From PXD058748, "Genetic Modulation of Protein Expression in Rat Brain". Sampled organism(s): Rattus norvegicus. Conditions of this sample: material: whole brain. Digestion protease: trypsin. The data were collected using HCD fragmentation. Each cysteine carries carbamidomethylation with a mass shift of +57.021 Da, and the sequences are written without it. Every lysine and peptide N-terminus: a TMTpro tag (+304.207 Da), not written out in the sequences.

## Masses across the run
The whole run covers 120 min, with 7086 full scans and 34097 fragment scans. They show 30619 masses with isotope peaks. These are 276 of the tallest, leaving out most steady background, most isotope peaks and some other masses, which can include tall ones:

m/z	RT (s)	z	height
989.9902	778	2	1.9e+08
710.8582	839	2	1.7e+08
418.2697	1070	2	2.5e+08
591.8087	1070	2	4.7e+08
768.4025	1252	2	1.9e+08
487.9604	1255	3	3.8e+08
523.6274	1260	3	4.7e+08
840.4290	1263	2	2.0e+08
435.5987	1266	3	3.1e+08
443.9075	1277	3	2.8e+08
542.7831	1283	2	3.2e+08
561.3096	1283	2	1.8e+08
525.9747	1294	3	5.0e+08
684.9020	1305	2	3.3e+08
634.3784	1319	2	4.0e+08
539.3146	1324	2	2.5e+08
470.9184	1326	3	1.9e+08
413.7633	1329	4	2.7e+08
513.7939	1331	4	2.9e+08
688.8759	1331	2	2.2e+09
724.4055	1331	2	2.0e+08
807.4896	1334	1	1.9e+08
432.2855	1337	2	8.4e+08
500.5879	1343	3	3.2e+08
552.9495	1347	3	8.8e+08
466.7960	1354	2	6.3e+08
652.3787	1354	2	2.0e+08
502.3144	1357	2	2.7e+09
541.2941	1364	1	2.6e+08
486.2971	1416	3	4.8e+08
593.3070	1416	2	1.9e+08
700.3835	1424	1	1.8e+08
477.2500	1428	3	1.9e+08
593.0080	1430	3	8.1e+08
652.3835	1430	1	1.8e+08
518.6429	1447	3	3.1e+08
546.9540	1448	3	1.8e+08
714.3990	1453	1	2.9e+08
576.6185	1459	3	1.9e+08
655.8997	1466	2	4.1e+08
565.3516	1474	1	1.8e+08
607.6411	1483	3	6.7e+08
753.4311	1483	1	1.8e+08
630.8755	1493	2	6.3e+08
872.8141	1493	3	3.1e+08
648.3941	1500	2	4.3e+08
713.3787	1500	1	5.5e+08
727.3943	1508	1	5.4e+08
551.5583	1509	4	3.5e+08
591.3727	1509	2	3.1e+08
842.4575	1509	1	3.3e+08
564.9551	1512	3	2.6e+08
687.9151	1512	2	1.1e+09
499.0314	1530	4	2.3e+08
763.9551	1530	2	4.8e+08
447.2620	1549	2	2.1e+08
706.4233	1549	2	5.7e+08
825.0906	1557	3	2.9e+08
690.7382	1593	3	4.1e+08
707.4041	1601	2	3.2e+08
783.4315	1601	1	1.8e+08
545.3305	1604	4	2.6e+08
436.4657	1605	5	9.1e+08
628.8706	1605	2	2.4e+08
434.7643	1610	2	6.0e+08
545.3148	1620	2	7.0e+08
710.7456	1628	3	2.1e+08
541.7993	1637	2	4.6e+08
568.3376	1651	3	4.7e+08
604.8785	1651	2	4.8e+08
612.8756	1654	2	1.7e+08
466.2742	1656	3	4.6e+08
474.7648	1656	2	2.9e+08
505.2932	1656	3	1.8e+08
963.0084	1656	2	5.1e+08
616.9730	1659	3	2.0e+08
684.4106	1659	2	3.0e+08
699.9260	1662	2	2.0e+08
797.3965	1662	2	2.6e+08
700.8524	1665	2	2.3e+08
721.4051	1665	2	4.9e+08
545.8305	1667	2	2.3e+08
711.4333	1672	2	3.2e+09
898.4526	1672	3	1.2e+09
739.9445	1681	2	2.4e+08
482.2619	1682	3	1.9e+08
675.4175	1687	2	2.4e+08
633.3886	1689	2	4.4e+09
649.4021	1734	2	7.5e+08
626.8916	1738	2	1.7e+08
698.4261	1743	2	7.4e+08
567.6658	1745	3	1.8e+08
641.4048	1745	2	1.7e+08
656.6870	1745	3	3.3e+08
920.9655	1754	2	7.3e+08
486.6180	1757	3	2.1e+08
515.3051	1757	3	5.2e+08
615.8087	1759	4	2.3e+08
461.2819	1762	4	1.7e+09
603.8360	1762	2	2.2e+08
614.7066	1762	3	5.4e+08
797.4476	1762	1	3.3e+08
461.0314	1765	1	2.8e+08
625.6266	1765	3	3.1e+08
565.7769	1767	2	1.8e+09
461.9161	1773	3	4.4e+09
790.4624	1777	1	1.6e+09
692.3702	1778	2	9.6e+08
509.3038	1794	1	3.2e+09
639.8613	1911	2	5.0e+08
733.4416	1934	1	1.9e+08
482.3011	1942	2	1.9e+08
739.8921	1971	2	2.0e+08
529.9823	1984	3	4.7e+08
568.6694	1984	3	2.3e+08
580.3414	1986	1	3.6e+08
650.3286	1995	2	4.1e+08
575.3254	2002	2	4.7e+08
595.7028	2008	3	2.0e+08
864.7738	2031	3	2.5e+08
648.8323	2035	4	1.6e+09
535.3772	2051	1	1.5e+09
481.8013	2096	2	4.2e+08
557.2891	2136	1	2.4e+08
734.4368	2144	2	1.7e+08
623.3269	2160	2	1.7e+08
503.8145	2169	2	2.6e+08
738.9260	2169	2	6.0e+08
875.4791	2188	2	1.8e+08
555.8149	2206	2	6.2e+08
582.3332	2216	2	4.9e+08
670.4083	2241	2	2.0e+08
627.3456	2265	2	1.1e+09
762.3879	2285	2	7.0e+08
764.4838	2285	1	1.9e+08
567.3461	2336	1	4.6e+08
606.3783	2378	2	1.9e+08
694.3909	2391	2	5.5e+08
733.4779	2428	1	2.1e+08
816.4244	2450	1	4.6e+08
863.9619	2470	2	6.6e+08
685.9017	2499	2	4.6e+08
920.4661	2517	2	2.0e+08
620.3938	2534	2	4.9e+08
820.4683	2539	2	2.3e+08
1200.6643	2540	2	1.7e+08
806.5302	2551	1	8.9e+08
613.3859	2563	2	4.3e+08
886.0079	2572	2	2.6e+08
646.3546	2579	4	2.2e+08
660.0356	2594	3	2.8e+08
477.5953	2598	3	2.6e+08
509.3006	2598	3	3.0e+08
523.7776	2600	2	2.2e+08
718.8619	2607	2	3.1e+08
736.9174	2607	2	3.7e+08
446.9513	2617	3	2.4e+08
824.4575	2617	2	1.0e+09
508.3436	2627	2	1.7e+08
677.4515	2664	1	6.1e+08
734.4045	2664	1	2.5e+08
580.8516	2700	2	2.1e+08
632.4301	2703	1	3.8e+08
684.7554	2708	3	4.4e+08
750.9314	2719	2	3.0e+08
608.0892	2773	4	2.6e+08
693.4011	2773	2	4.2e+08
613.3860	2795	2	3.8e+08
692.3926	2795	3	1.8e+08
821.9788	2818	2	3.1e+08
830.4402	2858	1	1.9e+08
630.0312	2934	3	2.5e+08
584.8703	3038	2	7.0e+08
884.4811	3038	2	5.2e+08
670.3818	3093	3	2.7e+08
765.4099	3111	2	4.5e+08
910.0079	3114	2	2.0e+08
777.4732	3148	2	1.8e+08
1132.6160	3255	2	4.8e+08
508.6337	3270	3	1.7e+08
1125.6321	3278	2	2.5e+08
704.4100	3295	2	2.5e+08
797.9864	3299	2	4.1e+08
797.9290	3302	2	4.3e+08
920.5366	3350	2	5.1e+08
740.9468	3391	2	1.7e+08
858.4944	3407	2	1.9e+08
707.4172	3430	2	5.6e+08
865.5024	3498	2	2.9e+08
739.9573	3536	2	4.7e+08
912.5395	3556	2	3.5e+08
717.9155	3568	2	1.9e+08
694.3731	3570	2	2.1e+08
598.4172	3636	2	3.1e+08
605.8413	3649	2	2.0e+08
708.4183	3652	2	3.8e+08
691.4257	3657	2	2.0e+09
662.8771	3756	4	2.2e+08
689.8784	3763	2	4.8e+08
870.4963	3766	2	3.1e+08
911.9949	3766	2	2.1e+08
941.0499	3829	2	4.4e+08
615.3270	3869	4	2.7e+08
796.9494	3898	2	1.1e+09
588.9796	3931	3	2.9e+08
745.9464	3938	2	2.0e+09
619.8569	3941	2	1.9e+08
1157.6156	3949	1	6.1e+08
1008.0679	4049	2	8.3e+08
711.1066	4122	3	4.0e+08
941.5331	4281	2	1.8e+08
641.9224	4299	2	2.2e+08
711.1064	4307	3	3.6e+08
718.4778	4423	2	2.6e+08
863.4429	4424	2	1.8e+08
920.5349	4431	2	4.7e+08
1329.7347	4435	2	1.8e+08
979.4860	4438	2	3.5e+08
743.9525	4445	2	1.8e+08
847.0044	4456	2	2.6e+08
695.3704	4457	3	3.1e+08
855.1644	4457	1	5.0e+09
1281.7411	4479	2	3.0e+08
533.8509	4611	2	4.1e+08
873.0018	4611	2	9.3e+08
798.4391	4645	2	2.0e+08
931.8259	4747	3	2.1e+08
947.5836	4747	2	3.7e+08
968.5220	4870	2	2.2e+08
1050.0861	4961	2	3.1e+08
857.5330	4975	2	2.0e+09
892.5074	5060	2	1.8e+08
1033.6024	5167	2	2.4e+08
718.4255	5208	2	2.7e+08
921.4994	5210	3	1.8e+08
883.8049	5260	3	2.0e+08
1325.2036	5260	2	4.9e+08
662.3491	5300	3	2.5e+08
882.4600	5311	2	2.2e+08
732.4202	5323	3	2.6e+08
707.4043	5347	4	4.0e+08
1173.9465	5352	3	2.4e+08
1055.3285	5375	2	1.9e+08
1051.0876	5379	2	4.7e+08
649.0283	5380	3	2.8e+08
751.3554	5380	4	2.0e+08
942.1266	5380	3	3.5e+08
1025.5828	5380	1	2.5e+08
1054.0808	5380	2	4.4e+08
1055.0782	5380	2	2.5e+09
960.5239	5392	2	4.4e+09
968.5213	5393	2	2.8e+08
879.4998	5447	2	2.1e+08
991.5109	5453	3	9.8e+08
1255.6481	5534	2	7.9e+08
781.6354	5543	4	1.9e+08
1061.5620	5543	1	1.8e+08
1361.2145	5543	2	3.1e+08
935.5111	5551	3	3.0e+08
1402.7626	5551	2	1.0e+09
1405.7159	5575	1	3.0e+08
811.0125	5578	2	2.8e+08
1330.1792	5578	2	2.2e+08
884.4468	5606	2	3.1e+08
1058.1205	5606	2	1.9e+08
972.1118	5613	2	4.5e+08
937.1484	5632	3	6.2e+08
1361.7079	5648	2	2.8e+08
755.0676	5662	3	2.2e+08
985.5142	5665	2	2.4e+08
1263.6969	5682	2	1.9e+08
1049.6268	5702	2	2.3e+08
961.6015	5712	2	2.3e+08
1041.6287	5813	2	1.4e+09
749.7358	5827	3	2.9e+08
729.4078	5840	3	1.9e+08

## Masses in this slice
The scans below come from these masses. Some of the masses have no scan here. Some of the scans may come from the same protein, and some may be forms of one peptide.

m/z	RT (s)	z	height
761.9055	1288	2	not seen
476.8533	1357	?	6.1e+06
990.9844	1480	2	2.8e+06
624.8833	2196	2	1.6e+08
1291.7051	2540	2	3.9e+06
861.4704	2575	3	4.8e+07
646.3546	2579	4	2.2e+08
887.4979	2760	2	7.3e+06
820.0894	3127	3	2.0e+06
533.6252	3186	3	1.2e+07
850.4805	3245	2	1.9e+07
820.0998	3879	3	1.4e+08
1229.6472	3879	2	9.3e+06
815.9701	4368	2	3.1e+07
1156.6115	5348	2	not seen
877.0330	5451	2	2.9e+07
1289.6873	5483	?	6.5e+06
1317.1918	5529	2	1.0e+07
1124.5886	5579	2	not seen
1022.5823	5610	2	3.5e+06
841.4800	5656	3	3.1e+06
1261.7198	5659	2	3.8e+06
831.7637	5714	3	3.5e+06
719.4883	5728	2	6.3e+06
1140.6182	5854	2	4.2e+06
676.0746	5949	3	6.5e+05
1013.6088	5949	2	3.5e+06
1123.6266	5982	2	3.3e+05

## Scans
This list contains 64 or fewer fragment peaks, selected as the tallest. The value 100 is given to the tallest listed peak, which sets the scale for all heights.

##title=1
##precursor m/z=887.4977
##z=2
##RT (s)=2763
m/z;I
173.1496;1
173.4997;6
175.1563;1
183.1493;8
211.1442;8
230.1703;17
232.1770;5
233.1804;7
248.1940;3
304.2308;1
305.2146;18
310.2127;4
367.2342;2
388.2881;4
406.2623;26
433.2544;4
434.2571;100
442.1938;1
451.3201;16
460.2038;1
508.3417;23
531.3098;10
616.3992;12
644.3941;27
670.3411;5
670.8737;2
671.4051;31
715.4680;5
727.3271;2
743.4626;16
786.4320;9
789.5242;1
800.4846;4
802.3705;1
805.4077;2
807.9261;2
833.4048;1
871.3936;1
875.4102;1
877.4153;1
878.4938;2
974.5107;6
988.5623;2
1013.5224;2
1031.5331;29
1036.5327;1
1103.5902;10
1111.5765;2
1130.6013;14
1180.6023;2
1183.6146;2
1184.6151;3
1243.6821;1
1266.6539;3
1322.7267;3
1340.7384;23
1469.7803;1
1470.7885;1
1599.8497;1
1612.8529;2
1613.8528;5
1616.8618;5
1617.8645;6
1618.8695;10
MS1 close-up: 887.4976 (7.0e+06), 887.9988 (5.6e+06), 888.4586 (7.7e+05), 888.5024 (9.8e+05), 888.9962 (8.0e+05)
Shortlist:
#1 EPIVGSTDYGK | 0.99
Source protein: Spectrin alpha chain, non-erythrocytic 1 (Sptan1, P16086)
Explained peaks:
PI-CO internal: 183.1493
PI internal: 211.1442
tag ion: 305.2146
PIV internal: 310.2127
PIVG internal: 367.2342
a_1: 406.2623
b_1: 434.2571
y_1: 451.3201
y_2: 508.3417
b_2: 531.3098
a_3: 616.3992
b_3: 644.3941
y_10++: 670.8737
y_3: 671.4051
a_4: 715.4680
b_4: 743.4626
y_4: 786.4320
b_5: 800.4846
parent-H2O++: 878.4938
y_6: 974.5107
b_7: 988.5623
y_7-H2O: 1013.5224
y_7: 1031.5331
b_8: 1103.5902
y_8: 1130.6013
y_9: 1243.6821
b_9: 1266.6539
y_10-H2O: 1322.7267
y_10: 1340.7384

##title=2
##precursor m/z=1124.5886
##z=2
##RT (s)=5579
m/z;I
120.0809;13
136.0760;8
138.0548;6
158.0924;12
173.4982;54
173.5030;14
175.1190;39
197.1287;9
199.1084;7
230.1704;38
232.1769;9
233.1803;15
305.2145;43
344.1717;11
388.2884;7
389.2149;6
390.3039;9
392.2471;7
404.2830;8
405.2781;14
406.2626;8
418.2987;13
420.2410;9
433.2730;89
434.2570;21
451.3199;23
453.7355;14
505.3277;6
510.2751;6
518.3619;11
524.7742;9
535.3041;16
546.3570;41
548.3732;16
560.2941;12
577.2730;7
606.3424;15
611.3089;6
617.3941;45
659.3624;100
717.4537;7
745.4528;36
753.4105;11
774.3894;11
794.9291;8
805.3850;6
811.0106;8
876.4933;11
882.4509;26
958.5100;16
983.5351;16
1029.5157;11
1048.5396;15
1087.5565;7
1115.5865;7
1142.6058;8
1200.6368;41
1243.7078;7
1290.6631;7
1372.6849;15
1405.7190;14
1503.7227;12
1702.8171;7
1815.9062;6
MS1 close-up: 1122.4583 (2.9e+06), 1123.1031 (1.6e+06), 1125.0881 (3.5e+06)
Shortlist:
#1 QLAQMGDLEAIDVAQWR | 0.99
Source protein: ADP-ribosylhydrolase ARH1 (Adprh, Q02589)
Explained peaks:
y_1-NH3: 158.0924
y_1: 175.1190
tag ion: 305.2145
y_2-NH3: 344.1717
a_1: 405.2781
b_1: 433.2730
a_2: 518.3619
b_2: 546.3570
y_4: 560.2941
b_3: 617.3941
y_5: 659.3624
a_4: 717.4537
b_4: 745.4528
y_6: 774.3894
b_5: 876.4933
y_8: 958.5100
b_7: 1048.5396
y_9: 1087.5565
parent-H2O++: 1115.5865
y_10: 1200.6368
b_9: 1290.6631
y_12: 1372.6849
y_13: 1503.7227
y_15: 1702.8171
y_16: 1815.9062

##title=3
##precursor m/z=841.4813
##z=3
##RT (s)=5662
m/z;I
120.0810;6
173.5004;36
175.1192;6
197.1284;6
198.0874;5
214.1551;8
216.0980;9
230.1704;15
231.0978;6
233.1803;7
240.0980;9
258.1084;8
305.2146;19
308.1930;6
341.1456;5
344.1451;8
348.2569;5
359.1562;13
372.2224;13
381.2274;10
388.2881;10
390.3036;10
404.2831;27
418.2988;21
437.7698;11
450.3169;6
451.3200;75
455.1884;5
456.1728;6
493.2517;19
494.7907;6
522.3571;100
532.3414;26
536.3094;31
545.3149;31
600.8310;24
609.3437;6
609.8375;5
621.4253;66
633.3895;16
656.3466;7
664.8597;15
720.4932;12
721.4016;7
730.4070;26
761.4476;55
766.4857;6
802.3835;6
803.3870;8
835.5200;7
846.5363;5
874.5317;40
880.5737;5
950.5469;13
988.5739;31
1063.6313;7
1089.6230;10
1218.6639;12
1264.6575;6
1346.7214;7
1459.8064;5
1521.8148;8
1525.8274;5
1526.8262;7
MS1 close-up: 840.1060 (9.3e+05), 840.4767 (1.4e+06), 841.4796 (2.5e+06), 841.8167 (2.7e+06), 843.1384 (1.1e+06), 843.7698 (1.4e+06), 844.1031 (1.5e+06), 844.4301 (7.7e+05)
Shortlist:
#1 VQTQLNTEQLIDDVVAK | 0.99
Source protein: UAP56-interacting factor (Fyttd1, Q7TQ84)
Explained peaks:
NT-H2O internal: 198.0874
NT internal: 216.0980
TE internal: 231.0978
EQ-H2O internal: 240.0980
EQ internal: 258.1084
tag ion: 305.2146
TEQ-H2O internal: 341.1456
IDD internal: 344.1451
TEQ internal: 359.1562
b_1: 404.2831
y_1: 451.3200
y_2: 522.3571
b_2: 532.3414
y_3: 621.4253
b_3: 633.3895
y_4: 720.4932
b_4: 761.4476
y_5: 835.5200
a_5: 846.5363
b_5: 874.5317
y_6: 950.5469
b_6: 988.5739
y_7: 1063.6313
b_7: 1089.6230
b_8: 1218.6639
b_9: 1346.7214
b_10: 1459.8064

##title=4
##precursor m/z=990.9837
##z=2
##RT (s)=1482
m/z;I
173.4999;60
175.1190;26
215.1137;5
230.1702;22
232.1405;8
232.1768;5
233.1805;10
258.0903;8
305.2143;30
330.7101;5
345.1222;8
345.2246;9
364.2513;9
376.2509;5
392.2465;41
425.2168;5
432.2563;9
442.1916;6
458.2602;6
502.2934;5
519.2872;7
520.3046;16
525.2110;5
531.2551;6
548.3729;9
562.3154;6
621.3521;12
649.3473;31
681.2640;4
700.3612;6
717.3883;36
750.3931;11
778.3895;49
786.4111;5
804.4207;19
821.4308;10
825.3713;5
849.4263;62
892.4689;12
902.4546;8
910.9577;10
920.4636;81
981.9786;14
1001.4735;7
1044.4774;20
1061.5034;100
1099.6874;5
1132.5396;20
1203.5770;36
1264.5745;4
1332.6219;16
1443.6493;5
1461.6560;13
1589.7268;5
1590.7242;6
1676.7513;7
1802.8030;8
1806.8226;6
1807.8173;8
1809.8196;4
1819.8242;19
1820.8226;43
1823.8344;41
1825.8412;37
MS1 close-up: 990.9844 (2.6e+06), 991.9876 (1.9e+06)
Shortlist:
#1 SQEEAAPCSPTSSLGR | 0.99
Source protein: Bridging integrator 2 (Bin2, Q68FR2)
Explained peaks:
y_1: 175.1190
y_2-NH3: 215.1137
y_2: 232.1405
PC internal: 258.0903
tag ion: 305.2143
PCS internal: 345.1222
y_3: 345.2246
a_1: 364.2513
b_1: 392.2465
y_4: 432.2563
b_2-H2O: 502.2934
y_5: 519.2872
b_2: 520.3046
y_10++: 531.2551
a_3: 621.3521
b_3: 649.3473
y_7-NH3: 700.3612
y_7: 717.3883
a_4: 750.3931
b_4: 778.3895
y_8-H2O: 786.4111
y_8: 804.4207
a_5: 821.4308
b_5: 849.4263
a_6: 892.4689
b_6-H2O: 902.4546
b_6: 920.4636
parent-H2O++: 981.9786
y_10-NH3: 1044.4774
y_10: 1061.5034
y_11: 1132.5396
y_12: 1203.5770
b_9: 1264.5745
y_13: 1332.6219
y_14-H2O: 1443.6493
y_14: 1461.6560
y_15: 1589.7268
y_15 isotope: 1590.7242

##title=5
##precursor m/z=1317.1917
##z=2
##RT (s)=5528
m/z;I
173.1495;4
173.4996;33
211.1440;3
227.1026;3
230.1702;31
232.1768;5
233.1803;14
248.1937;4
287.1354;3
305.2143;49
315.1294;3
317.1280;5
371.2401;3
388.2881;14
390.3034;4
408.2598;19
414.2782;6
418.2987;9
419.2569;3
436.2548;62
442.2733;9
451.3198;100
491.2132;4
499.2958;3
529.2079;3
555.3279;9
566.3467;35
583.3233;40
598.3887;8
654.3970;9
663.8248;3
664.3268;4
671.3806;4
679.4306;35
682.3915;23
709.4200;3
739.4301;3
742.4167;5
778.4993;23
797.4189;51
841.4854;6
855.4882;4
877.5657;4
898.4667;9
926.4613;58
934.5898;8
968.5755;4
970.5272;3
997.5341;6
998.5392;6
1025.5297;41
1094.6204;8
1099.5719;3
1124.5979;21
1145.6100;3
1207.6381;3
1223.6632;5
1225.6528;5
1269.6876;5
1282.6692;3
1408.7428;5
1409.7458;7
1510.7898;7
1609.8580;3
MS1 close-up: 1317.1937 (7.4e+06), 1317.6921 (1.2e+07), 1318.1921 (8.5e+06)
Shortlist:
#1 MFVDEVVTGQECGVVLDK | 0.99
Source protein: Alanine--tRNA ligase, cytoplasmic (Aars1, P50475)
Explained peaks:
TGQ internal: 287.1354
tag ion: 305.2143
GQE internal: 315.1294
CGV internal: 317.1280
a_1: 408.2598
b_1: 436.2548
y_1: 451.3198
FVDE internal: 491.2132
a_2: 555.3279
y_2: 566.3467
b_2: 583.3233
a_3: 654.3970
y_3: 679.4306
b_3: 682.3915
y_4: 778.4993
b_4: 797.4189
y_5: 877.5657
a_5: 898.4667
b_5: 926.4613
y_6: 934.5898
a_6: 997.5341
a_6 isotope: 998.5392
b_6: 1025.5297
y_7: 1094.6204
y_17++: 1099.5719
b_7: 1124.5979
b_8-H2O: 1207.6381
y_8: 1223.6632
b_8: 1225.6528
b_9: 1282.6692
y_10: 1408.7428
y_10 isotope: 1409.7458

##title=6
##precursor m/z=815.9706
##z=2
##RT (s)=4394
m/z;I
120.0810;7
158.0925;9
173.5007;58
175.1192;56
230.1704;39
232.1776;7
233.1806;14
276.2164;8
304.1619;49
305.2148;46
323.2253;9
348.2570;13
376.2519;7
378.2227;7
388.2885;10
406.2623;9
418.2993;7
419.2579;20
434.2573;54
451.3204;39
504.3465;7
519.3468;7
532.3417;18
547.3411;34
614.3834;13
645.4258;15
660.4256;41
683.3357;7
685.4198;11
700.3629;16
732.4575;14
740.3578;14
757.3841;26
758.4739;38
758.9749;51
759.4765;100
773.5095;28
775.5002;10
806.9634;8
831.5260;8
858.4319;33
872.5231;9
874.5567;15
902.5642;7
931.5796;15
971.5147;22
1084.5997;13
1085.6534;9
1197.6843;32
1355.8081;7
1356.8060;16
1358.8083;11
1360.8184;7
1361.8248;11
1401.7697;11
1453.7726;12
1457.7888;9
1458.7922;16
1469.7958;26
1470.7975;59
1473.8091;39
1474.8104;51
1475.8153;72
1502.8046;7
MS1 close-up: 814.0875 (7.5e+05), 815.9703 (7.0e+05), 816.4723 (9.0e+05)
Shortlist:
#1 ELLLTGPGLEER | 0.99
Source protein: Leucine rich repeat containing 47 (Lrrc47, F1LT49)
Explained peaks:
y_1-NH3: 158.0925
y_1: 175.1192
y_2: 304.1619
tag ion: 305.2148
a_1: 406.2623
b_1: 434.2573
a_2: 519.3468
b_2: 547.3411
b_3: 660.4256
y_6-NH3: 683.3357
y_6: 700.3629
y_7-NH3: 740.3578
y_7: 757.3841
b_4: 773.5095
parent-H2O++: 806.9634
y_8: 858.4319
b_5: 874.5567
b_6: 931.5796
y_9: 971.5147
y_10: 1084.5997
b_8: 1085.6534
y_11: 1197.6843

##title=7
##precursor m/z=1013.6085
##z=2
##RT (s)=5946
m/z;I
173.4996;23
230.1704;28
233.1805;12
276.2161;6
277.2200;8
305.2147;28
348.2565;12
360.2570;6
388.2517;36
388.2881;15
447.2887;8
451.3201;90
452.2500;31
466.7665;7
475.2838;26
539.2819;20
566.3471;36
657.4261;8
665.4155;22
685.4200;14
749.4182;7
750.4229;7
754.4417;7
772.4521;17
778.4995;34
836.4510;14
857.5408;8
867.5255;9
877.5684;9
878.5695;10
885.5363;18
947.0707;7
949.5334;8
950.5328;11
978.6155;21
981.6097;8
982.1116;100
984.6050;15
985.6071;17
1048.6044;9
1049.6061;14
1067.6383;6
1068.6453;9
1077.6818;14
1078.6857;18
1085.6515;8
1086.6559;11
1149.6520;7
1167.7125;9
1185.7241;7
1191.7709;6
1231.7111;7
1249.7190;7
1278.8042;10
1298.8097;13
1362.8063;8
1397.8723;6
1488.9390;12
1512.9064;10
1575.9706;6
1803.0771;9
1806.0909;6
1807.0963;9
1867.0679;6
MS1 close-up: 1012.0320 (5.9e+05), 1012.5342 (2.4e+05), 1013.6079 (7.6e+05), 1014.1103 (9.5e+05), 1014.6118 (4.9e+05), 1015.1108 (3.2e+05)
Shortlist:
#1 M[Oxidation]SPLSIVTVLVDK | 0.99
Source protein: Acyl-CoA thioesterase 9 (Acot9, F7ETS0)
Explained peaks:
tag ion: 305.2147
y_1: 451.3201
b_1: 452.2500
b_2-CH4SO: 475.2838
b_2: 539.2819
y_2: 566.3471
y_3: 665.4155
b_4-CH4SO: 685.4200
b_4: 749.4182
b_5-CH4SO: 772.4521
y_4: 778.4995
b_5: 836.4510
y_5: 877.5684
y_5 isotope: 878.5695
b_6-CH4SO: 885.5363
b_6: 949.5334
y_6: 978.6155
parent-CH4SO++: 981.6097
b_7-CH4SO: 984.6050
b_7-CH4SO isotope: 985.6071
b_7: 1048.6044
y_7: 1077.6818
y_7 isotope: 1078.6857
b_8-CH4SO: 1085.6515
b_8-CH4SO isotope: 1086.6559
b_8: 1149.6520

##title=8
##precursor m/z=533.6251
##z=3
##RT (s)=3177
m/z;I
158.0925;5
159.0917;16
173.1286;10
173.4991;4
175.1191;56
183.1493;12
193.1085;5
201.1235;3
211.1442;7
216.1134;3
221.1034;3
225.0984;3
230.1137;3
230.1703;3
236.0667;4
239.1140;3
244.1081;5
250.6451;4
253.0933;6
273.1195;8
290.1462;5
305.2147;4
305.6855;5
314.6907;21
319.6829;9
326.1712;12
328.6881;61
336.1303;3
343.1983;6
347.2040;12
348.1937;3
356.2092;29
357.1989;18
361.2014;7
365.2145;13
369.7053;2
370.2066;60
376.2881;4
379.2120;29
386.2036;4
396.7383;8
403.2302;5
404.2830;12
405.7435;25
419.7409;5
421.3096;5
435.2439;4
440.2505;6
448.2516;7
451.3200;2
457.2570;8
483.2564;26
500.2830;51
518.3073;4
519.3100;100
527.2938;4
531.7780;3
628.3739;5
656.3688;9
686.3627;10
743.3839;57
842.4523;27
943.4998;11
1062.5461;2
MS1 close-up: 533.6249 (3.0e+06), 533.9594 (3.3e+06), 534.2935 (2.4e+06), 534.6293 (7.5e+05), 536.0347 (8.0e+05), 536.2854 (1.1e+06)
Shortlist:
#1 VDHTVGWPLDR | 0.99
Source protein: Electron transfer flavoprotein-ubiquinone oxidoreductase, mitochondrial (Etfdh, Q6UPE1)
Explained peaks:
y_1-NH3: 158.0925
Imm-W: 159.0917
TV-CO internal: 173.1286
y_1: 175.1191
PL-CO internal: 183.1493
TV internal: 201.1235
PL internal: 211.1442
GW-CO internal: 216.1134
HT-H2O internal: 221.1034
DH-CO internal: 225.0984
HT internal: 239.1140
GW internal: 244.1081
y_4++: 250.6451
DH internal: 253.0933
y_2-NH3: 273.1195
y_2: 290.1462
tag ion: 305.2147
b_3-H2O++: 319.6829
PLD internal: 326.1712
b_3++: 328.6881
b_4-H2O++: 370.2066
a_1: 376.2881
b_4++: 379.2120
y_3-NH3: 386.2036
y_3: 403.2302
b_1: 404.2830
b_5-H2O++: 419.7409
b_6-H2O++: 448.2516
b_6++: 457.2570
y_4-NH3: 483.2564
y_4: 500.2830
b_2: 519.3100
y_9-H2O++: 531.7780
a_3: 628.3739
b_3: 656.3688
y_5: 686.3627
y_6: 743.3839
y_7: 842.4523
y_8: 943.4998
y_9-H2O: 1062.5461

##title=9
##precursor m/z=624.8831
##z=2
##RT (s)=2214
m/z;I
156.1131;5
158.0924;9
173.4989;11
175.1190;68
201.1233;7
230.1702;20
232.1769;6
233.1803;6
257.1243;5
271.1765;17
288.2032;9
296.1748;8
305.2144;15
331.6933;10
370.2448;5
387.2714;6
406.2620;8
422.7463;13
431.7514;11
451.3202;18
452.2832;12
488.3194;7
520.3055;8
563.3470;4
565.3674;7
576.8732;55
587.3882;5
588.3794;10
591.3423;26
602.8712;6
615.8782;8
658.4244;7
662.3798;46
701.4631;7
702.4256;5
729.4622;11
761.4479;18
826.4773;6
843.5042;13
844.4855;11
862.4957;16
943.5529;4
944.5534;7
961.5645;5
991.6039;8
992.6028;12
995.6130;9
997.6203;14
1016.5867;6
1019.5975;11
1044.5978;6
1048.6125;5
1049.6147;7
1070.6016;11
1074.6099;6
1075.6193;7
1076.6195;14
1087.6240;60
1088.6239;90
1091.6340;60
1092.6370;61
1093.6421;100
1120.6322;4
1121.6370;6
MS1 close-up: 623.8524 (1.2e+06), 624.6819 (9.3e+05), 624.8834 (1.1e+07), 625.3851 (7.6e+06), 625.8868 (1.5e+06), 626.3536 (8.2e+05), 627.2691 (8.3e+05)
Shortlist:
#1 TNALGSILR | 0.99
Source protein: Asparaginyl-tRNA synthetase (Nars2, A0A8I6A5J1)
Explained peaks:
y_1-NH3: 158.0924
y_1: 175.1190
y_2-NH3: 271.1765
y_2: 288.2032
tag ion: 305.2144
b_1: 406.2620
y_4: 488.3194
b_2: 520.3055
a_3: 563.3470
b_3: 591.3423
parent-H2O++: 615.8782
y_6: 658.4244
y_7: 729.4622
b_5: 761.4479
y_8-NH3: 826.4773
y_8: 843.5042
b_7-H2O: 943.5529
b_7: 961.5645

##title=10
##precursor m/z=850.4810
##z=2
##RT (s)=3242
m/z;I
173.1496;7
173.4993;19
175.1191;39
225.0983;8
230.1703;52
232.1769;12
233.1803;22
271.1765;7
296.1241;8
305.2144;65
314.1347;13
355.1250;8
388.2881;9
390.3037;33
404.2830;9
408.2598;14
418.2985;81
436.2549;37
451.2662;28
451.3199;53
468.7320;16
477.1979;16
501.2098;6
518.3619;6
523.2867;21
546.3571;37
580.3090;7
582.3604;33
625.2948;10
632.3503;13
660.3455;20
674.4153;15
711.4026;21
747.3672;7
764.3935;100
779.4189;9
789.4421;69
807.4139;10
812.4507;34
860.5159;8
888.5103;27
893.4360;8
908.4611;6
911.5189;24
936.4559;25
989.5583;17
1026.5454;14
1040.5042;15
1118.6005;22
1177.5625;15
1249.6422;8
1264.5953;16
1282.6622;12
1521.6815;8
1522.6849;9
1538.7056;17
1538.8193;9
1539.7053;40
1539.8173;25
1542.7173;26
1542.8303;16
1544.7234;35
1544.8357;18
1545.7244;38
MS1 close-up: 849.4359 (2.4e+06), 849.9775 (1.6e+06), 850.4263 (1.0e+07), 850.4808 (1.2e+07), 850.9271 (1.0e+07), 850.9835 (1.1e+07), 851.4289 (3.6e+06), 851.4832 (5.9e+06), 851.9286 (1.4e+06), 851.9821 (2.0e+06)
Shortlist:
#1 LQQDVTEMK | 0.99
Source protein: Kinesin-like protein KIF21A (Kif21a, D3ZCG2)
Explained peaks:
tag ion: 305.2144
a_1: 390.3037
b_1: 418.2985
y_1: 451.3199
a_2: 518.3619
b_2: 546.3571
y_2: 582.3604
b_3: 674.4153
y_3: 711.4026
b_4: 789.4421
y_4: 812.4507
a_5: 860.5159
b_5: 888.5103
y_5: 911.5189
b_6: 989.5583
y_6: 1026.5454
b_7: 1118.6005
b_8: 1249.6422
y_8: 1282.6622

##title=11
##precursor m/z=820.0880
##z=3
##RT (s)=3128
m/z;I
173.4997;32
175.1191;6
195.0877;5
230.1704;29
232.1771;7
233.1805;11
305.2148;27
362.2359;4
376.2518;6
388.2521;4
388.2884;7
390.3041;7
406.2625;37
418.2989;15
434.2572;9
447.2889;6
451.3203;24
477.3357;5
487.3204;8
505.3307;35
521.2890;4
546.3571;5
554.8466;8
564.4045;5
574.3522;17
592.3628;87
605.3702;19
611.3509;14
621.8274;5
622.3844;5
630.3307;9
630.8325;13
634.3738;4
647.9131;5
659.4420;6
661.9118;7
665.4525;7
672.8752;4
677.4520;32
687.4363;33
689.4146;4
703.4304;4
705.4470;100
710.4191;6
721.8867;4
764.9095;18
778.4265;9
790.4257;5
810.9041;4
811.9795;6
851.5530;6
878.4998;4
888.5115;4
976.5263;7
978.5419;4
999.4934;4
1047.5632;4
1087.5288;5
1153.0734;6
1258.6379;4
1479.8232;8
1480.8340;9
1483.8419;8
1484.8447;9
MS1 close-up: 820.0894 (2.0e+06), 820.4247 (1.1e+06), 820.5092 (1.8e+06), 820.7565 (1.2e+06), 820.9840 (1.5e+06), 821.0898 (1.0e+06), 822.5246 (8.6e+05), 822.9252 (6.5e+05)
Shortlist:
#1 ESLSGVTSHGLSCEVCK | 0.99
Source protein: Diacylglycerol kinase (Dgkh, D3ZSZ6)
Explained peaks:
tag ion: 305.2148
a_1: 406.2625
b_1: 434.2572
y_1: 451.3203
b_2: 521.2890
y_2: 611.3509
b_10++: 630.3307
b_10++ isotope: 630.8325
b_3: 634.3738
y_3: 710.4191
b_5: 778.4265
b_7: 978.5419
y_5: 999.4934
b_8-H2O: 1047.5632

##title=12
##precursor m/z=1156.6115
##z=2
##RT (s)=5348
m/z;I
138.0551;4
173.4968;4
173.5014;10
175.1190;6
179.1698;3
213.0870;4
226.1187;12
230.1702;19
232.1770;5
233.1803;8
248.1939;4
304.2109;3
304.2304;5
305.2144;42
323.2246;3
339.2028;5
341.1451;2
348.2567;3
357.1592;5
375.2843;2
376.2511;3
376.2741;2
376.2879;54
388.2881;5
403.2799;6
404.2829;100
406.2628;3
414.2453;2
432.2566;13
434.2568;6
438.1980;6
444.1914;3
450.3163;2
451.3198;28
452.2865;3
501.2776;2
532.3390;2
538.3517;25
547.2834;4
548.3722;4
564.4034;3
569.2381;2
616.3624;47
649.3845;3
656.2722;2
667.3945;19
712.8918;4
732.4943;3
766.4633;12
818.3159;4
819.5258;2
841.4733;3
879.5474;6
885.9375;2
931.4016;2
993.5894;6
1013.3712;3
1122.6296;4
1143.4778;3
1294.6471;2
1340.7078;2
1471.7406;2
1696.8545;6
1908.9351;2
Shortlist:
#1 VPDPQMSMENLVESK | 0.99
Source protein: Phosphatidylinositol 3-kinase catalytic subunit type 3 (Pik3c3, O88763)
Explained peaks:
PD internal: 213.0870
PQ internal: 226.1187
tag ion: 305.2144
DPQ internal: 341.1451
PQM internal: 357.1592
a_1: 376.2879
b_1: 404.2829
PDPQ internal: 438.1980
PQMS internal: 444.1914
y_1: 451.3198
y_2: 538.3517
PDPQM internal: 569.2381
b_3: 616.3624
y_3-H2O: 649.3845
PDPQMS internal: 656.2722
y_3: 667.3945
y_4: 766.4633
b_5: 841.4733
y_5: 879.5474
y_6: 993.5894
y_7: 1122.6296
y_9: 1340.7078
y_10: 1471.7406
y_12: 1696.8545
y_14: 1908.9351

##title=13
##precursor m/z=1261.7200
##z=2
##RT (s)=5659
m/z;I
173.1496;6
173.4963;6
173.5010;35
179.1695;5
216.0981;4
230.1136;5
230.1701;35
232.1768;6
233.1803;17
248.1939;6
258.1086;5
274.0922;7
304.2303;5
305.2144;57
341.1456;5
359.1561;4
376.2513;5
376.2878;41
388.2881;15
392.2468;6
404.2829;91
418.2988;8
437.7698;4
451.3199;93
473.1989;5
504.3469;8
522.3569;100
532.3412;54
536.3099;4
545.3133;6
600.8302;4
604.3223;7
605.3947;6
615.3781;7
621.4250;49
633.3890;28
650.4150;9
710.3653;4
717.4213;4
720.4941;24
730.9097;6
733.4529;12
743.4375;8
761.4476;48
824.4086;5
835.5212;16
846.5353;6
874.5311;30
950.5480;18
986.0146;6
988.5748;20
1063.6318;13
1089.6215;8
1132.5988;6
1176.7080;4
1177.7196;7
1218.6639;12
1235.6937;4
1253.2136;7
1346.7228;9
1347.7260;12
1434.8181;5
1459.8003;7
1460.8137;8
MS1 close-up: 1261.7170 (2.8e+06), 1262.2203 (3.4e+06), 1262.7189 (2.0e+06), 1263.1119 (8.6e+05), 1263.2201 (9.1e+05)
The same neutral mass as scan 3, in a different charge state and at about the same time. Shared peaks include that scan's b_10, y_1, y_2, y_3, y_4, y_5, y_6 and y_7.
Shortlist:
#1 VQTQLNTEQLIDDVVAK | 0.99
Source protein: UAP56-interacting factor (Fyttd1, Q7TQ84)
Explained peaks:
NT internal: 216.0981
QT internal: 230.1136
EQ internal: 258.1086
tag ion: 305.2144
TEQ-H2O internal: 341.1456
TEQ internal: 359.1561
a_1: 376.2878
b_1: 404.2829
y_1: 451.3199
NTEQ internal: 473.1989
a_2: 504.3469
y_2: 522.3569
b_2: 532.3412
a_3: 605.3947
b_3-H2O: 615.3781
y_3: 621.4250
b_3: 633.3890
y_4: 720.4941
a_4: 733.4529
b_4-H2O: 743.4375
b_4: 761.4476
y_5: 835.5212
a_5: 846.5353
b_5: 874.5311
y_6: 950.5480
b_6: 988.5748
y_7: 1063.6318
b_7: 1089.6215
y_8: 1176.7080
b_8: 1218.6639
parent-NH3++: 1253.2136
b_9: 1346.7228
b_9 isotope: 1347.7260
b_10: 1459.8003
b_10 isotope: 1460.8137

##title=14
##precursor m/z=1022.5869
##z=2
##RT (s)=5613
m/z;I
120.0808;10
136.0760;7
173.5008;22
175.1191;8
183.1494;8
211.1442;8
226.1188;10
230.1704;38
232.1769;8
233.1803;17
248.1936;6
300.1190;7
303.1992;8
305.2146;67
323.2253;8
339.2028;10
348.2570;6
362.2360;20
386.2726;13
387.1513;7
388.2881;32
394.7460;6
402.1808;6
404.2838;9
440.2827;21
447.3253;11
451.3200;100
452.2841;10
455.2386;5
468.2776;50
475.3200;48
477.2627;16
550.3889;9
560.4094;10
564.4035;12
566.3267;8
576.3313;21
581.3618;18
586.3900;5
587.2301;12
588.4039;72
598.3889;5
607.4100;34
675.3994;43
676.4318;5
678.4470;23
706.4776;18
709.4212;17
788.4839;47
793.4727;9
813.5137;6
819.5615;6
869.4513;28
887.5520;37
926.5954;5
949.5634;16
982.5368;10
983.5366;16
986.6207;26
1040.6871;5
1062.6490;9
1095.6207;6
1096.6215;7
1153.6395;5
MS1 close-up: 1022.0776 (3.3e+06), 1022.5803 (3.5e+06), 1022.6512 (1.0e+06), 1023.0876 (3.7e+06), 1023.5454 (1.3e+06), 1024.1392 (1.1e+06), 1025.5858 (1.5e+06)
Shortlist:
#1 YLQCILGVDNIK | 0.99
Source protein: Asparaginyl-tRNA synthetase (Nars2, A0A8I6A5J1)
Explained peaks:
Imm-Y: 136.0760
tag ion: 305.2146
LQC internal: 402.1808
a_1: 440.2827
y_1: 451.3200
b_1: 468.2776
y_2: 564.4035
b_2: 581.3618
y_3: 678.4470
b_3: 709.4212
y_4: 793.4727
b_4: 869.4513
y_6: 949.5634
b_5: 982.5368
y_7: 1062.6490
b_6: 1095.6207
b_6 isotope: 1096.6215

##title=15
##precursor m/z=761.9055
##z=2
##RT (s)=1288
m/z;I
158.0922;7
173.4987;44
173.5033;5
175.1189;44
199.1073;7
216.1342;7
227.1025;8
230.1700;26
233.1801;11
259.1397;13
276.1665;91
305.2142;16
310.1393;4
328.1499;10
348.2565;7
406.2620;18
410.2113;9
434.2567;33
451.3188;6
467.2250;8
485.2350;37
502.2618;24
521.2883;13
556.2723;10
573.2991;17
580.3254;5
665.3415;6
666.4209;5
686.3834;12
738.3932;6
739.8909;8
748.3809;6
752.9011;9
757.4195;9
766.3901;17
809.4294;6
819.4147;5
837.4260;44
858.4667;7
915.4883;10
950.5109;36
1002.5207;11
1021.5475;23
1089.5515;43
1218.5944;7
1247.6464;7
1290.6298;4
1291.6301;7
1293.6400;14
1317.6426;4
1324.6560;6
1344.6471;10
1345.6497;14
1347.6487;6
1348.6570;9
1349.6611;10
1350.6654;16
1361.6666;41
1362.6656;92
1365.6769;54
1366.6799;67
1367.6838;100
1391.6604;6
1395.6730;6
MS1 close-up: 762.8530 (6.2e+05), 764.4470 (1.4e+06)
Shortlist:
#1 ESSGTALAPETR | 0.99
Source protein: E3 ubiquitin-protein ligase (Wwp2, A0ABK0LVG9)
Explained peaks:
y_1-NH3: 158.0922
y_1: 175.1189
PE-CO internal: 199.1073
PE internal: 227.1025
y_2-NH3: 259.1397
y_2: 276.1665
tag ion: 305.2142
PET-H2O internal: 310.1393
PET internal: 328.1499
a_1: 406.2620
b_1: 434.2567
y_4-NH3: 485.2350
y_4: 502.2618
b_2: 521.2883
y_5-NH3: 556.2723
y_5: 573.2991
a_3: 580.3254
b_4: 665.3415
y_6: 686.3834
a_5: 738.3932
b_5-H2O: 748.3809
parent-H2O++: 752.9011
y_7: 757.4195
b_5: 766.3901
a_6: 809.4294
b_6-H2O: 819.4147
b_6: 837.4260
y_8: 858.4667
y_9: 915.4883
b_7: 950.5109
y_10: 1002.5207
b_8: 1021.5475
y_11: 1089.5515
b_10: 1247.6464

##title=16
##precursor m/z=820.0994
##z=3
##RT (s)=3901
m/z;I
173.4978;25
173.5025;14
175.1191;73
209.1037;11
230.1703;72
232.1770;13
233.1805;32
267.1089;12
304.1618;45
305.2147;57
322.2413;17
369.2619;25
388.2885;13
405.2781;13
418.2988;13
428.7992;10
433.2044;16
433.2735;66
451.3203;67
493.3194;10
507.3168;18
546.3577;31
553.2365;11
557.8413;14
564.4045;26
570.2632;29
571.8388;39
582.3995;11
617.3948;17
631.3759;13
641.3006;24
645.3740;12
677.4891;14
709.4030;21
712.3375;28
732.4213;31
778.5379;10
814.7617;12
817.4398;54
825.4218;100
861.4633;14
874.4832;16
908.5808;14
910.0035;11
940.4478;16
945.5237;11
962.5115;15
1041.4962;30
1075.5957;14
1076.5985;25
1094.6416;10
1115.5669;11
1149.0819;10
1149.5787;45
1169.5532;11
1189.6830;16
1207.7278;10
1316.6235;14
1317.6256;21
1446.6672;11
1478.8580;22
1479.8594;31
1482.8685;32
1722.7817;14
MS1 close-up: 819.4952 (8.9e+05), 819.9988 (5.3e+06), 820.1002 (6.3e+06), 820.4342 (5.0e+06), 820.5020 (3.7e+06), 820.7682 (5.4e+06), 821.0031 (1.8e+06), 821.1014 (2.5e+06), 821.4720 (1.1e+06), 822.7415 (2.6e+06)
Shortlist:
#1 KFEEFQTDLAAHEER | 0.99
Source protein: Spectrin alpha chain, non-erythrocytic 1 (Sptan1, P16086)
Explained peaks:
y_1: 175.1191
y_2: 304.1618
tag ion: 305.2147
b_1++: 369.2619
y_3: 433.2044
b_3++: 507.3168
y_4-NH3: 553.2365
y_4: 570.2632
b_4++: 571.8388
y_5: 641.3006
b_5++: 645.3740
b_6++: 709.4030
y_6: 712.3375
b_8++: 817.4398
y_7: 825.4218
y_8: 940.4478
y_9: 1041.4962
y_10: 1169.5532
y_11: 1316.6235
y_11 isotope: 1317.6256

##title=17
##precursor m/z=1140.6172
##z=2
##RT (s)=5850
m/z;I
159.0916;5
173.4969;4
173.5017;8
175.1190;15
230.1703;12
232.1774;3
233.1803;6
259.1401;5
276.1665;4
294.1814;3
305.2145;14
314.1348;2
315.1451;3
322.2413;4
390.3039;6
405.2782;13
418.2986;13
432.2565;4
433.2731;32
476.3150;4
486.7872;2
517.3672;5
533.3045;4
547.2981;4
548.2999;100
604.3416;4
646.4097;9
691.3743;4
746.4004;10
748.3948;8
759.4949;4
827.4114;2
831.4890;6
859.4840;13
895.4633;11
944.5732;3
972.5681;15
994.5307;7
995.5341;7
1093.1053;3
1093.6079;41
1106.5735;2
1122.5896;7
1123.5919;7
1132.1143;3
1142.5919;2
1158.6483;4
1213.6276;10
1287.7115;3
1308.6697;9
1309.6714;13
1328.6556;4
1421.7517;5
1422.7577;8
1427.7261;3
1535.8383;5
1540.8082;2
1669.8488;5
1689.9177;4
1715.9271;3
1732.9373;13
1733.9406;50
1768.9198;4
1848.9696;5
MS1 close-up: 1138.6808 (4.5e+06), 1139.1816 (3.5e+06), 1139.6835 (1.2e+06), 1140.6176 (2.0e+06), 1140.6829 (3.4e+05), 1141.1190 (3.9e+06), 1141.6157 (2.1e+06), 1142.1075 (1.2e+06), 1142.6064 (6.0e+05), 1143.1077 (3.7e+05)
Shortlist:
#1 QDPTLLWQVFGSATGVTR | 0.99
Source protein: Voltage-dependent calcium channel subunit alpha-2/delta-2 (Cacna2d2, Q8CFG6)
Explained peaks:
Imm-W: 159.0916
y_1: 175.1190
y_2-NH3: 259.1401
y_2: 276.1665
tag ion: 305.2145
DPT internal: 314.1348
WQ internal: 315.1451
a_1: 405.2782
y_4: 432.2565
b_1: 433.2731
y_5: 533.3045
b_2: 548.2999
y_6: 604.3416
y_7: 691.3743
b_4: 746.4004
y_8: 748.3948
a_5: 831.4890
b_5: 859.4840
y_9: 895.4633
a_6: 944.5732
b_6: 972.5681
y_10: 994.5307
y_10 isotope: 995.5341
y_11: 1122.5896
y_11 isotope: 1123.5919
parent-NH3++: 1132.1143
b_7: 1158.6483
y_12: 1308.6697
y_12 isotope: 1309.6714
y_13: 1421.7517
y_13 isotope: 1422.7577
y_16: 1732.9373
b_14: 1848.9696

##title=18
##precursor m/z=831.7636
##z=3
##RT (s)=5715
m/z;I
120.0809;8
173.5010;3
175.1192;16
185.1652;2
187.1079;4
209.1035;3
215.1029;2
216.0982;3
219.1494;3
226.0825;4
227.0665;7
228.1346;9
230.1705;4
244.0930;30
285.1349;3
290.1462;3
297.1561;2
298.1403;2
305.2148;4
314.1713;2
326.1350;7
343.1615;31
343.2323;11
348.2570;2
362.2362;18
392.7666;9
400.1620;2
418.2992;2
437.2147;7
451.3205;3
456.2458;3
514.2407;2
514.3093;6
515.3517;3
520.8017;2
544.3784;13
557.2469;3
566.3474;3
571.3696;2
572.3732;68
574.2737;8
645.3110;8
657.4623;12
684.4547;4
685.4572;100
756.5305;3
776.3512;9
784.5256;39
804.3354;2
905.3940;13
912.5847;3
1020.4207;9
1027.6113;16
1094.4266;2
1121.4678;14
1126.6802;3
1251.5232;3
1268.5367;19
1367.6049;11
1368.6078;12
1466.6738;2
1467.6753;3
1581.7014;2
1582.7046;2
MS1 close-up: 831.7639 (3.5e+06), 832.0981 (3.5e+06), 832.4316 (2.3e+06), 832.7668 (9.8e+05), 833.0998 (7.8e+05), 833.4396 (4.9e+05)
Shortlist:
#1 GPLLVQDVVFTDEMAHFDR | 0.99
Source protein: Catalase (Cat, P04762)
Explained peaks:
Imm-F: 120.0809
y_1: 175.1192
DV-CO internal: 187.1079
AH internal: 209.1035
DV internal: 215.1029
QD-CO internal: 216.0982
VQ internal: 228.1346
QD internal: 244.0930
HF internal: 285.1349
y_2: 290.1462
tag ion: 305.2148
DVV internal: 314.1713
VQD internal: 343.1615
b_1: 362.2362
HFD internal: 400.1620
y_3: 437.2147
LVQD internal: 456.2458
a_3: 544.3784
y_4-NH3: 557.2469
b_3: 572.3732
y_4: 574.2737
y_5: 645.3110
a_4: 657.4623
b_4: 685.4572
a_5: 756.5305
y_6: 776.3512
b_5: 784.5256
y_7: 905.3940
b_6: 912.5847
y_8: 1020.4207
b_7: 1027.6113
y_9: 1121.4678
b_8: 1126.6802
y_10: 1268.5367
y_11: 1367.6049
y_11 isotope: 1368.6078
y_12: 1466.6738
y_12 isotope: 1467.6753
y_13: 1581.7014
y_13 isotope: 1582.7046

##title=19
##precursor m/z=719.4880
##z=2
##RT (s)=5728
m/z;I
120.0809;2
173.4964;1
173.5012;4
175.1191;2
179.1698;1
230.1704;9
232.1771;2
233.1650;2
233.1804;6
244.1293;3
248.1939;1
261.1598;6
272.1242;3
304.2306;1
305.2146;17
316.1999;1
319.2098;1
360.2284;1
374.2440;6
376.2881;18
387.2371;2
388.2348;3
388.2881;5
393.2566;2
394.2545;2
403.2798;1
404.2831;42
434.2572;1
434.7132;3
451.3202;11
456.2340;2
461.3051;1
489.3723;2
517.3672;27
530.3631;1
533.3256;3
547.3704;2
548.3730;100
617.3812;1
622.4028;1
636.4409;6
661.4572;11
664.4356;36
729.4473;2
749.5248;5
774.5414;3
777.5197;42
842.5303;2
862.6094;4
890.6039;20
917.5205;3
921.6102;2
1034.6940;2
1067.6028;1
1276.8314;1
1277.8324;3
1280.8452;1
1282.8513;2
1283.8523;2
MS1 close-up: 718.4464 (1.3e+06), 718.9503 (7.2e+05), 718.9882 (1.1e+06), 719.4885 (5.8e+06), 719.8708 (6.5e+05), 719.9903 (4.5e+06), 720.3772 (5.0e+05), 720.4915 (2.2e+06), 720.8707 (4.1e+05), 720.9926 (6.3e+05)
Shortlist:
#1 VLFLIPK | 0.99
Source protein: Serine/threonine-protein kinase 24 (Stk24, B0LT89)
Explained peaks:
Imm-F: 120.0809
LF-CO internal: 233.1650
LF internal: 261.1598
tag ion: 305.2146
LFL internal: 374.2440
a_1: 376.2881
b_1: 404.2831
y_1: 451.3202
y_5++: 461.3051
a_2: 489.3723
b_2: 517.3672
y_2-H2O: 530.3631
y_2: 548.3730
a_3: 636.4409
y_3: 661.4572
b_3: 664.4356
a_4: 749.5248
y_4: 774.5414
b_4: 777.5197
a_5: 862.6094
b_5: 890.6039
y_5: 921.6102
y_6: 1034.6940

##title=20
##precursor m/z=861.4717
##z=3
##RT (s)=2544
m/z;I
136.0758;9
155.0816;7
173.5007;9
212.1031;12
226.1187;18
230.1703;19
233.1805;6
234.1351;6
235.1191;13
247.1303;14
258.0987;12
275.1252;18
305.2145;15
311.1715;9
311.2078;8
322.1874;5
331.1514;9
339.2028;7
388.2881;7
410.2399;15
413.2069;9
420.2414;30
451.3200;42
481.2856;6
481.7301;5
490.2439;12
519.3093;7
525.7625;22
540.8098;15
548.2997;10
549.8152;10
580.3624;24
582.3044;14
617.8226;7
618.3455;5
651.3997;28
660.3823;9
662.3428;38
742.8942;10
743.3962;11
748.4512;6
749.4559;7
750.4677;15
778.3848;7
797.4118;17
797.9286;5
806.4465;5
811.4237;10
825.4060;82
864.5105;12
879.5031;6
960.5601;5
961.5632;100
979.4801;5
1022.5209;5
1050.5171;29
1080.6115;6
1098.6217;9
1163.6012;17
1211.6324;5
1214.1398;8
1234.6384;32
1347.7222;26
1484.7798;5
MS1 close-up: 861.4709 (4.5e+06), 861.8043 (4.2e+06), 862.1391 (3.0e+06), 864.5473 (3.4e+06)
Shortlist:
#1 DQNYPGAIAIHHPNVAEK | 0.99
Source protein: Protease 1 (P15636, Achromobacter lyticus), a common contaminant
Explained peaks:
Imm-Y: 136.0758
PG internal: 155.0816
PN internal: 212.1031
PGA internal: 226.1187
HP internal: 235.1191
HH-CO internal: 247.1303
HH internal: 275.1252
tag ion: 305.2145
PNV internal: 311.1715
AIH internal: 322.1874
PGAI internal: 339.2028
PGAIA internal: 410.2399
b_1: 420.2414
y_1: 451.3200
y_6++: 481.2856
y_7-H2O++: 540.8098
b_2: 548.2997
y_7++: 549.8152
y_2: 580.3624
y_8++: 618.3455
y_3: 651.3997
b_3: 662.3428
b_11++: 742.8942
b_11++ isotope: 743.3962
y_4: 750.4677
a_4: 797.4118
b_12++: 811.4237
b_4: 825.4060
y_5: 864.5105
y_14++: 879.5031
y_6: 961.5632
b_6: 979.4801
a_7: 1022.5209
b_7: 1050.5171
y_7-H2O: 1080.6115
y_7: 1098.6217
b_8: 1163.6012
b_9: 1234.6384
b_10: 1347.7222
b_11: 1484.7798

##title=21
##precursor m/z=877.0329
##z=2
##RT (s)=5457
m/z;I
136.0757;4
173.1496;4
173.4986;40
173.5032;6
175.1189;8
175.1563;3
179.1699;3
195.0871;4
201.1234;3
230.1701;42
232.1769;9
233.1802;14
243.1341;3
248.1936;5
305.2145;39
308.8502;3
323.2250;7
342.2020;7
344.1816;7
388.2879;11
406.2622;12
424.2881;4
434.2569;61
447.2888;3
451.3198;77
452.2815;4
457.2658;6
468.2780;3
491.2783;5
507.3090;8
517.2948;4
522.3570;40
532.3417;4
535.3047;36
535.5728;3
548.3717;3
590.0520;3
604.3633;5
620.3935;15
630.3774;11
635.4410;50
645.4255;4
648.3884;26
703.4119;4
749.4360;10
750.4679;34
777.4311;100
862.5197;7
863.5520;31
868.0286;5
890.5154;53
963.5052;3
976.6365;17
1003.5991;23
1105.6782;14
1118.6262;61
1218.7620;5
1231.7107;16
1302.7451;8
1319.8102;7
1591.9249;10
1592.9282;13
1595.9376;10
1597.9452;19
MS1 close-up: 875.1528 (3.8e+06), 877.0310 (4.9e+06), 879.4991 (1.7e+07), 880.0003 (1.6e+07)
Shortlist:
#1 ETIEIIDLAK | 0.99
Source protein: Kinesin-like protein KIF21A (Kif21a, D3ZCG2)
Explained peaks:
IE internal: 243.1341
tag ion: 305.2145
IID internal: 342.2020
TIE internal: 344.1816
a_1: 406.2622
b_1: 434.2569
y_1: 451.3198
TIEI internal: 457.2658
a_2: 507.3090
b_2-H2O: 517.2948
y_2: 522.3570
b_2: 535.3047
a_3: 620.3935
b_3-H2O: 630.3774
y_3: 635.4410
b_3: 648.3884
a_4: 749.4360
y_4: 750.4679
b_4: 777.4311
a_5: 862.5197
y_5: 863.5520
parent-H2O++: 868.0286
b_5: 890.5154
y_6: 976.6365
b_6: 1003.5991
y_7: 1105.6782
b_7: 1118.6262
y_8: 1218.7620
b_8: 1231.7107
b_9: 1302.7451
y_9: 1319.8102

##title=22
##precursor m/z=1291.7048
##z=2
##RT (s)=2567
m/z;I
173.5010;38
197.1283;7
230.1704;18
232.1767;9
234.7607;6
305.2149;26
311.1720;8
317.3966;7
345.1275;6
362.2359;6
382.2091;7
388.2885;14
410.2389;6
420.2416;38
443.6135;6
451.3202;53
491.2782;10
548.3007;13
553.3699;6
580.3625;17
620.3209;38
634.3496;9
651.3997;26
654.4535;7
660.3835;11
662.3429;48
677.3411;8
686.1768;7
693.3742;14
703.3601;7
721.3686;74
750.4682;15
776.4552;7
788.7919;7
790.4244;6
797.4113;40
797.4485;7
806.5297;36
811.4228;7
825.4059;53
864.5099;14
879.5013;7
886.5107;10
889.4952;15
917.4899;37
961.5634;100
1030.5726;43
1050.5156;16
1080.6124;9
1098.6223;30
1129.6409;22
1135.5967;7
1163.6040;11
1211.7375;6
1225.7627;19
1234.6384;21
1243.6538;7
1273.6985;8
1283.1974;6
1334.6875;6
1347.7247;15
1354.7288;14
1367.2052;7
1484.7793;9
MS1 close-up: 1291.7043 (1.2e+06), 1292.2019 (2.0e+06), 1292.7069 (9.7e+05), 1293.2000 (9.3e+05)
The same neutral mass as scan 20, at another charge and at about the same time. Recurring here: scan 20's y_1, y_2, y_3, y_4, y_5, y_6, y_7 and y_14++.
Shortlist:
#1 DQNYPGAIAIHHPNVAEK | 0.99
Source protein: Protease 1 (P15636, Achromobacter lyticus), a common contaminant
Explained peaks:
tag ion: 305.2149
PNV internal: 311.1720
PNVA internal: 382.2091
PGAIA internal: 410.2389
b_1: 420.2416
y_1: 451.3202
b_2: 548.3007
y_2: 580.3625
a_3: 634.3496
y_3: 651.3997
b_3: 662.3429
y_4: 750.4682
a_4: 797.4113
b_12++: 811.4228
b_4: 825.4059
y_5: 864.5099
y_14++: 879.5013
y_6: 961.5634
b_7: 1050.5156
y_7-H2O: 1080.6124
y_7: 1098.6223
b_8: 1163.6040
b_9: 1234.6384
parent-NH3++: 1283.1974
b_10: 1347.7247
b_11: 1484.7793

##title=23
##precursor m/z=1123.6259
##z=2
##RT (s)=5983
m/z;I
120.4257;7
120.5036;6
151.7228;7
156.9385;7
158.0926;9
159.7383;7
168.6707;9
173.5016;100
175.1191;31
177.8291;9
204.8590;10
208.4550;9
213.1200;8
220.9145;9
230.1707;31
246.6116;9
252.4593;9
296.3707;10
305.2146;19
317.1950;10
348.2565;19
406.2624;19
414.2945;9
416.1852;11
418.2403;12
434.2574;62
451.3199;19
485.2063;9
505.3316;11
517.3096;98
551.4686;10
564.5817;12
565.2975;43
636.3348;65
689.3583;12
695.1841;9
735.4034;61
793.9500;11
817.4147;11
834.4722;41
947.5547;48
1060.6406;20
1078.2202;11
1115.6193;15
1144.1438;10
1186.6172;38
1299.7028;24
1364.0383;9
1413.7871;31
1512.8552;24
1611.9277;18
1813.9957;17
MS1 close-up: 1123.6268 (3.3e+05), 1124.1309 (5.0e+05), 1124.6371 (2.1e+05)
Shortlist:
#1 EMAVVLLANLAQGDSLAAR | 0.99
Source protein: AT-rich interaction domain 1A (Arid1a, D4A3E3)
Explained peaks:
y_1-NH3: 158.0926
y_1: 175.1191
tag ion: 305.2146
y_3: 317.1950
a_1: 406.2624
b_1: 434.2574
y_5: 517.3096
b_2: 565.2975
b_3: 636.3348
y_7: 689.3583
b_4: 735.4034
y_8: 817.4147
b_5: 834.4722
b_6: 947.5547
b_7: 1060.6406
y_12: 1186.6172
y_13: 1299.7028

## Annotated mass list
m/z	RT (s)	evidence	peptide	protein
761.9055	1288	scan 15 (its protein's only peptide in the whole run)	ESSGTALAPETR	Wwp2 (rests on one peptide)
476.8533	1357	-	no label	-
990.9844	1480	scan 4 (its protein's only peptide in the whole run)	SQEEAAPCSPTSSLGR	Bin2 (rests on one peptide)
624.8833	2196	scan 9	TNALGSILR	Nars2
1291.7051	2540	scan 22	DQNYPGAIAIHHPNVAEK	Protease 1 (P15636) of Achromobacter lyticus, a contaminant
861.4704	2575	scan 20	DQNYPGAIAIHHPNVAEK	Protease 1 (P15636) of Achromobacter lyticus, a contaminant
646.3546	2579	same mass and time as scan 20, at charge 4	DQNYPGAIAIHHPNVAEK	Protease 1 (P15636) of Achromobacter lyticus, a contaminant
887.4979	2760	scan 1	EPIVGSTDYGK	Sptan1
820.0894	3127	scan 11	ESLSGVTSHGLSCEVCK	Dgkh
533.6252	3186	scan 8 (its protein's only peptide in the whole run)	VDHTVGWPLDR	Etfdh (rests on one peptide)
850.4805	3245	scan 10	LQQDVTEMK	Kif21a
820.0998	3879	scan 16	KFEEFQTDLAAHEER	Sptan1
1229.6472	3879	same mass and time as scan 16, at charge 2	KFEEFQTDLAAHEER	Sptan1
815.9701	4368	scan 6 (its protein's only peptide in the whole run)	ELLLTGPGLEER	Lrrc47 (rests on one peptide)
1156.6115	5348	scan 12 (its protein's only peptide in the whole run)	VPDPQMSMENLVESK	Pik3c3 (rests on one peptide)
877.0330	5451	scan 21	ETIEIIDLAK	Kif21a
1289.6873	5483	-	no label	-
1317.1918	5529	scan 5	MFVDEVVTGQECGVVLDK	Aars1
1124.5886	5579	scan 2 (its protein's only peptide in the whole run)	QLAQMGDLEAIDVAQWR	Adprh (rests on one peptide)
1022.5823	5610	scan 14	YLQCILGVDNIK	Nars2
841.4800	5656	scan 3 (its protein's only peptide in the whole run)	VQTQLNTEQLIDDVVAK	Fyttd1 (rests on one peptide)
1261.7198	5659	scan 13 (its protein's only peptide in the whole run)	VQTQLNTEQLIDDVVAK	Fyttd1 (rests on one peptide)
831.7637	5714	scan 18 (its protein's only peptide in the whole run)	GPLLVQDVVFTDEMAHFDR	Cat (rests on one peptide)
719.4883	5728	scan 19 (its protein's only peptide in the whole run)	VLFLIPK	Stk24 (rests on one peptide)
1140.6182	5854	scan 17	QDPTLLWQVFGSATGVTR	Cacna2d2
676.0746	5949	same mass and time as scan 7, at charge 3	M[Oxidation]SPLSIVTVLVDK	Acot9
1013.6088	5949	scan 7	M[Oxidation]SPLSIVTVLVDK	Acot9
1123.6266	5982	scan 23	EMAVVLLANLAQGDSLAAR	Arid1a

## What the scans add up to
- Scans 1 and 16: 2 peptides of Spectrin alpha chain, non-erythrocytic 1 (Sptan1, P16086). These scans cover residues 190-204 and 910-920 of its 2472 residues.
- Scans 9 and 14: 2 peptides of Asparaginyl-tRNA synthetase (Nars2, A0A8I6A5J1). These scans cover residues 149-157 and 452-463 of its 477 residues.
- Scans 10 and 21: 2 peptides of Kinesin-like protein KIF21A (Kif21a, D3ZCG2). These scans cover residues 533-542 and 761-769 of its 1672 residues.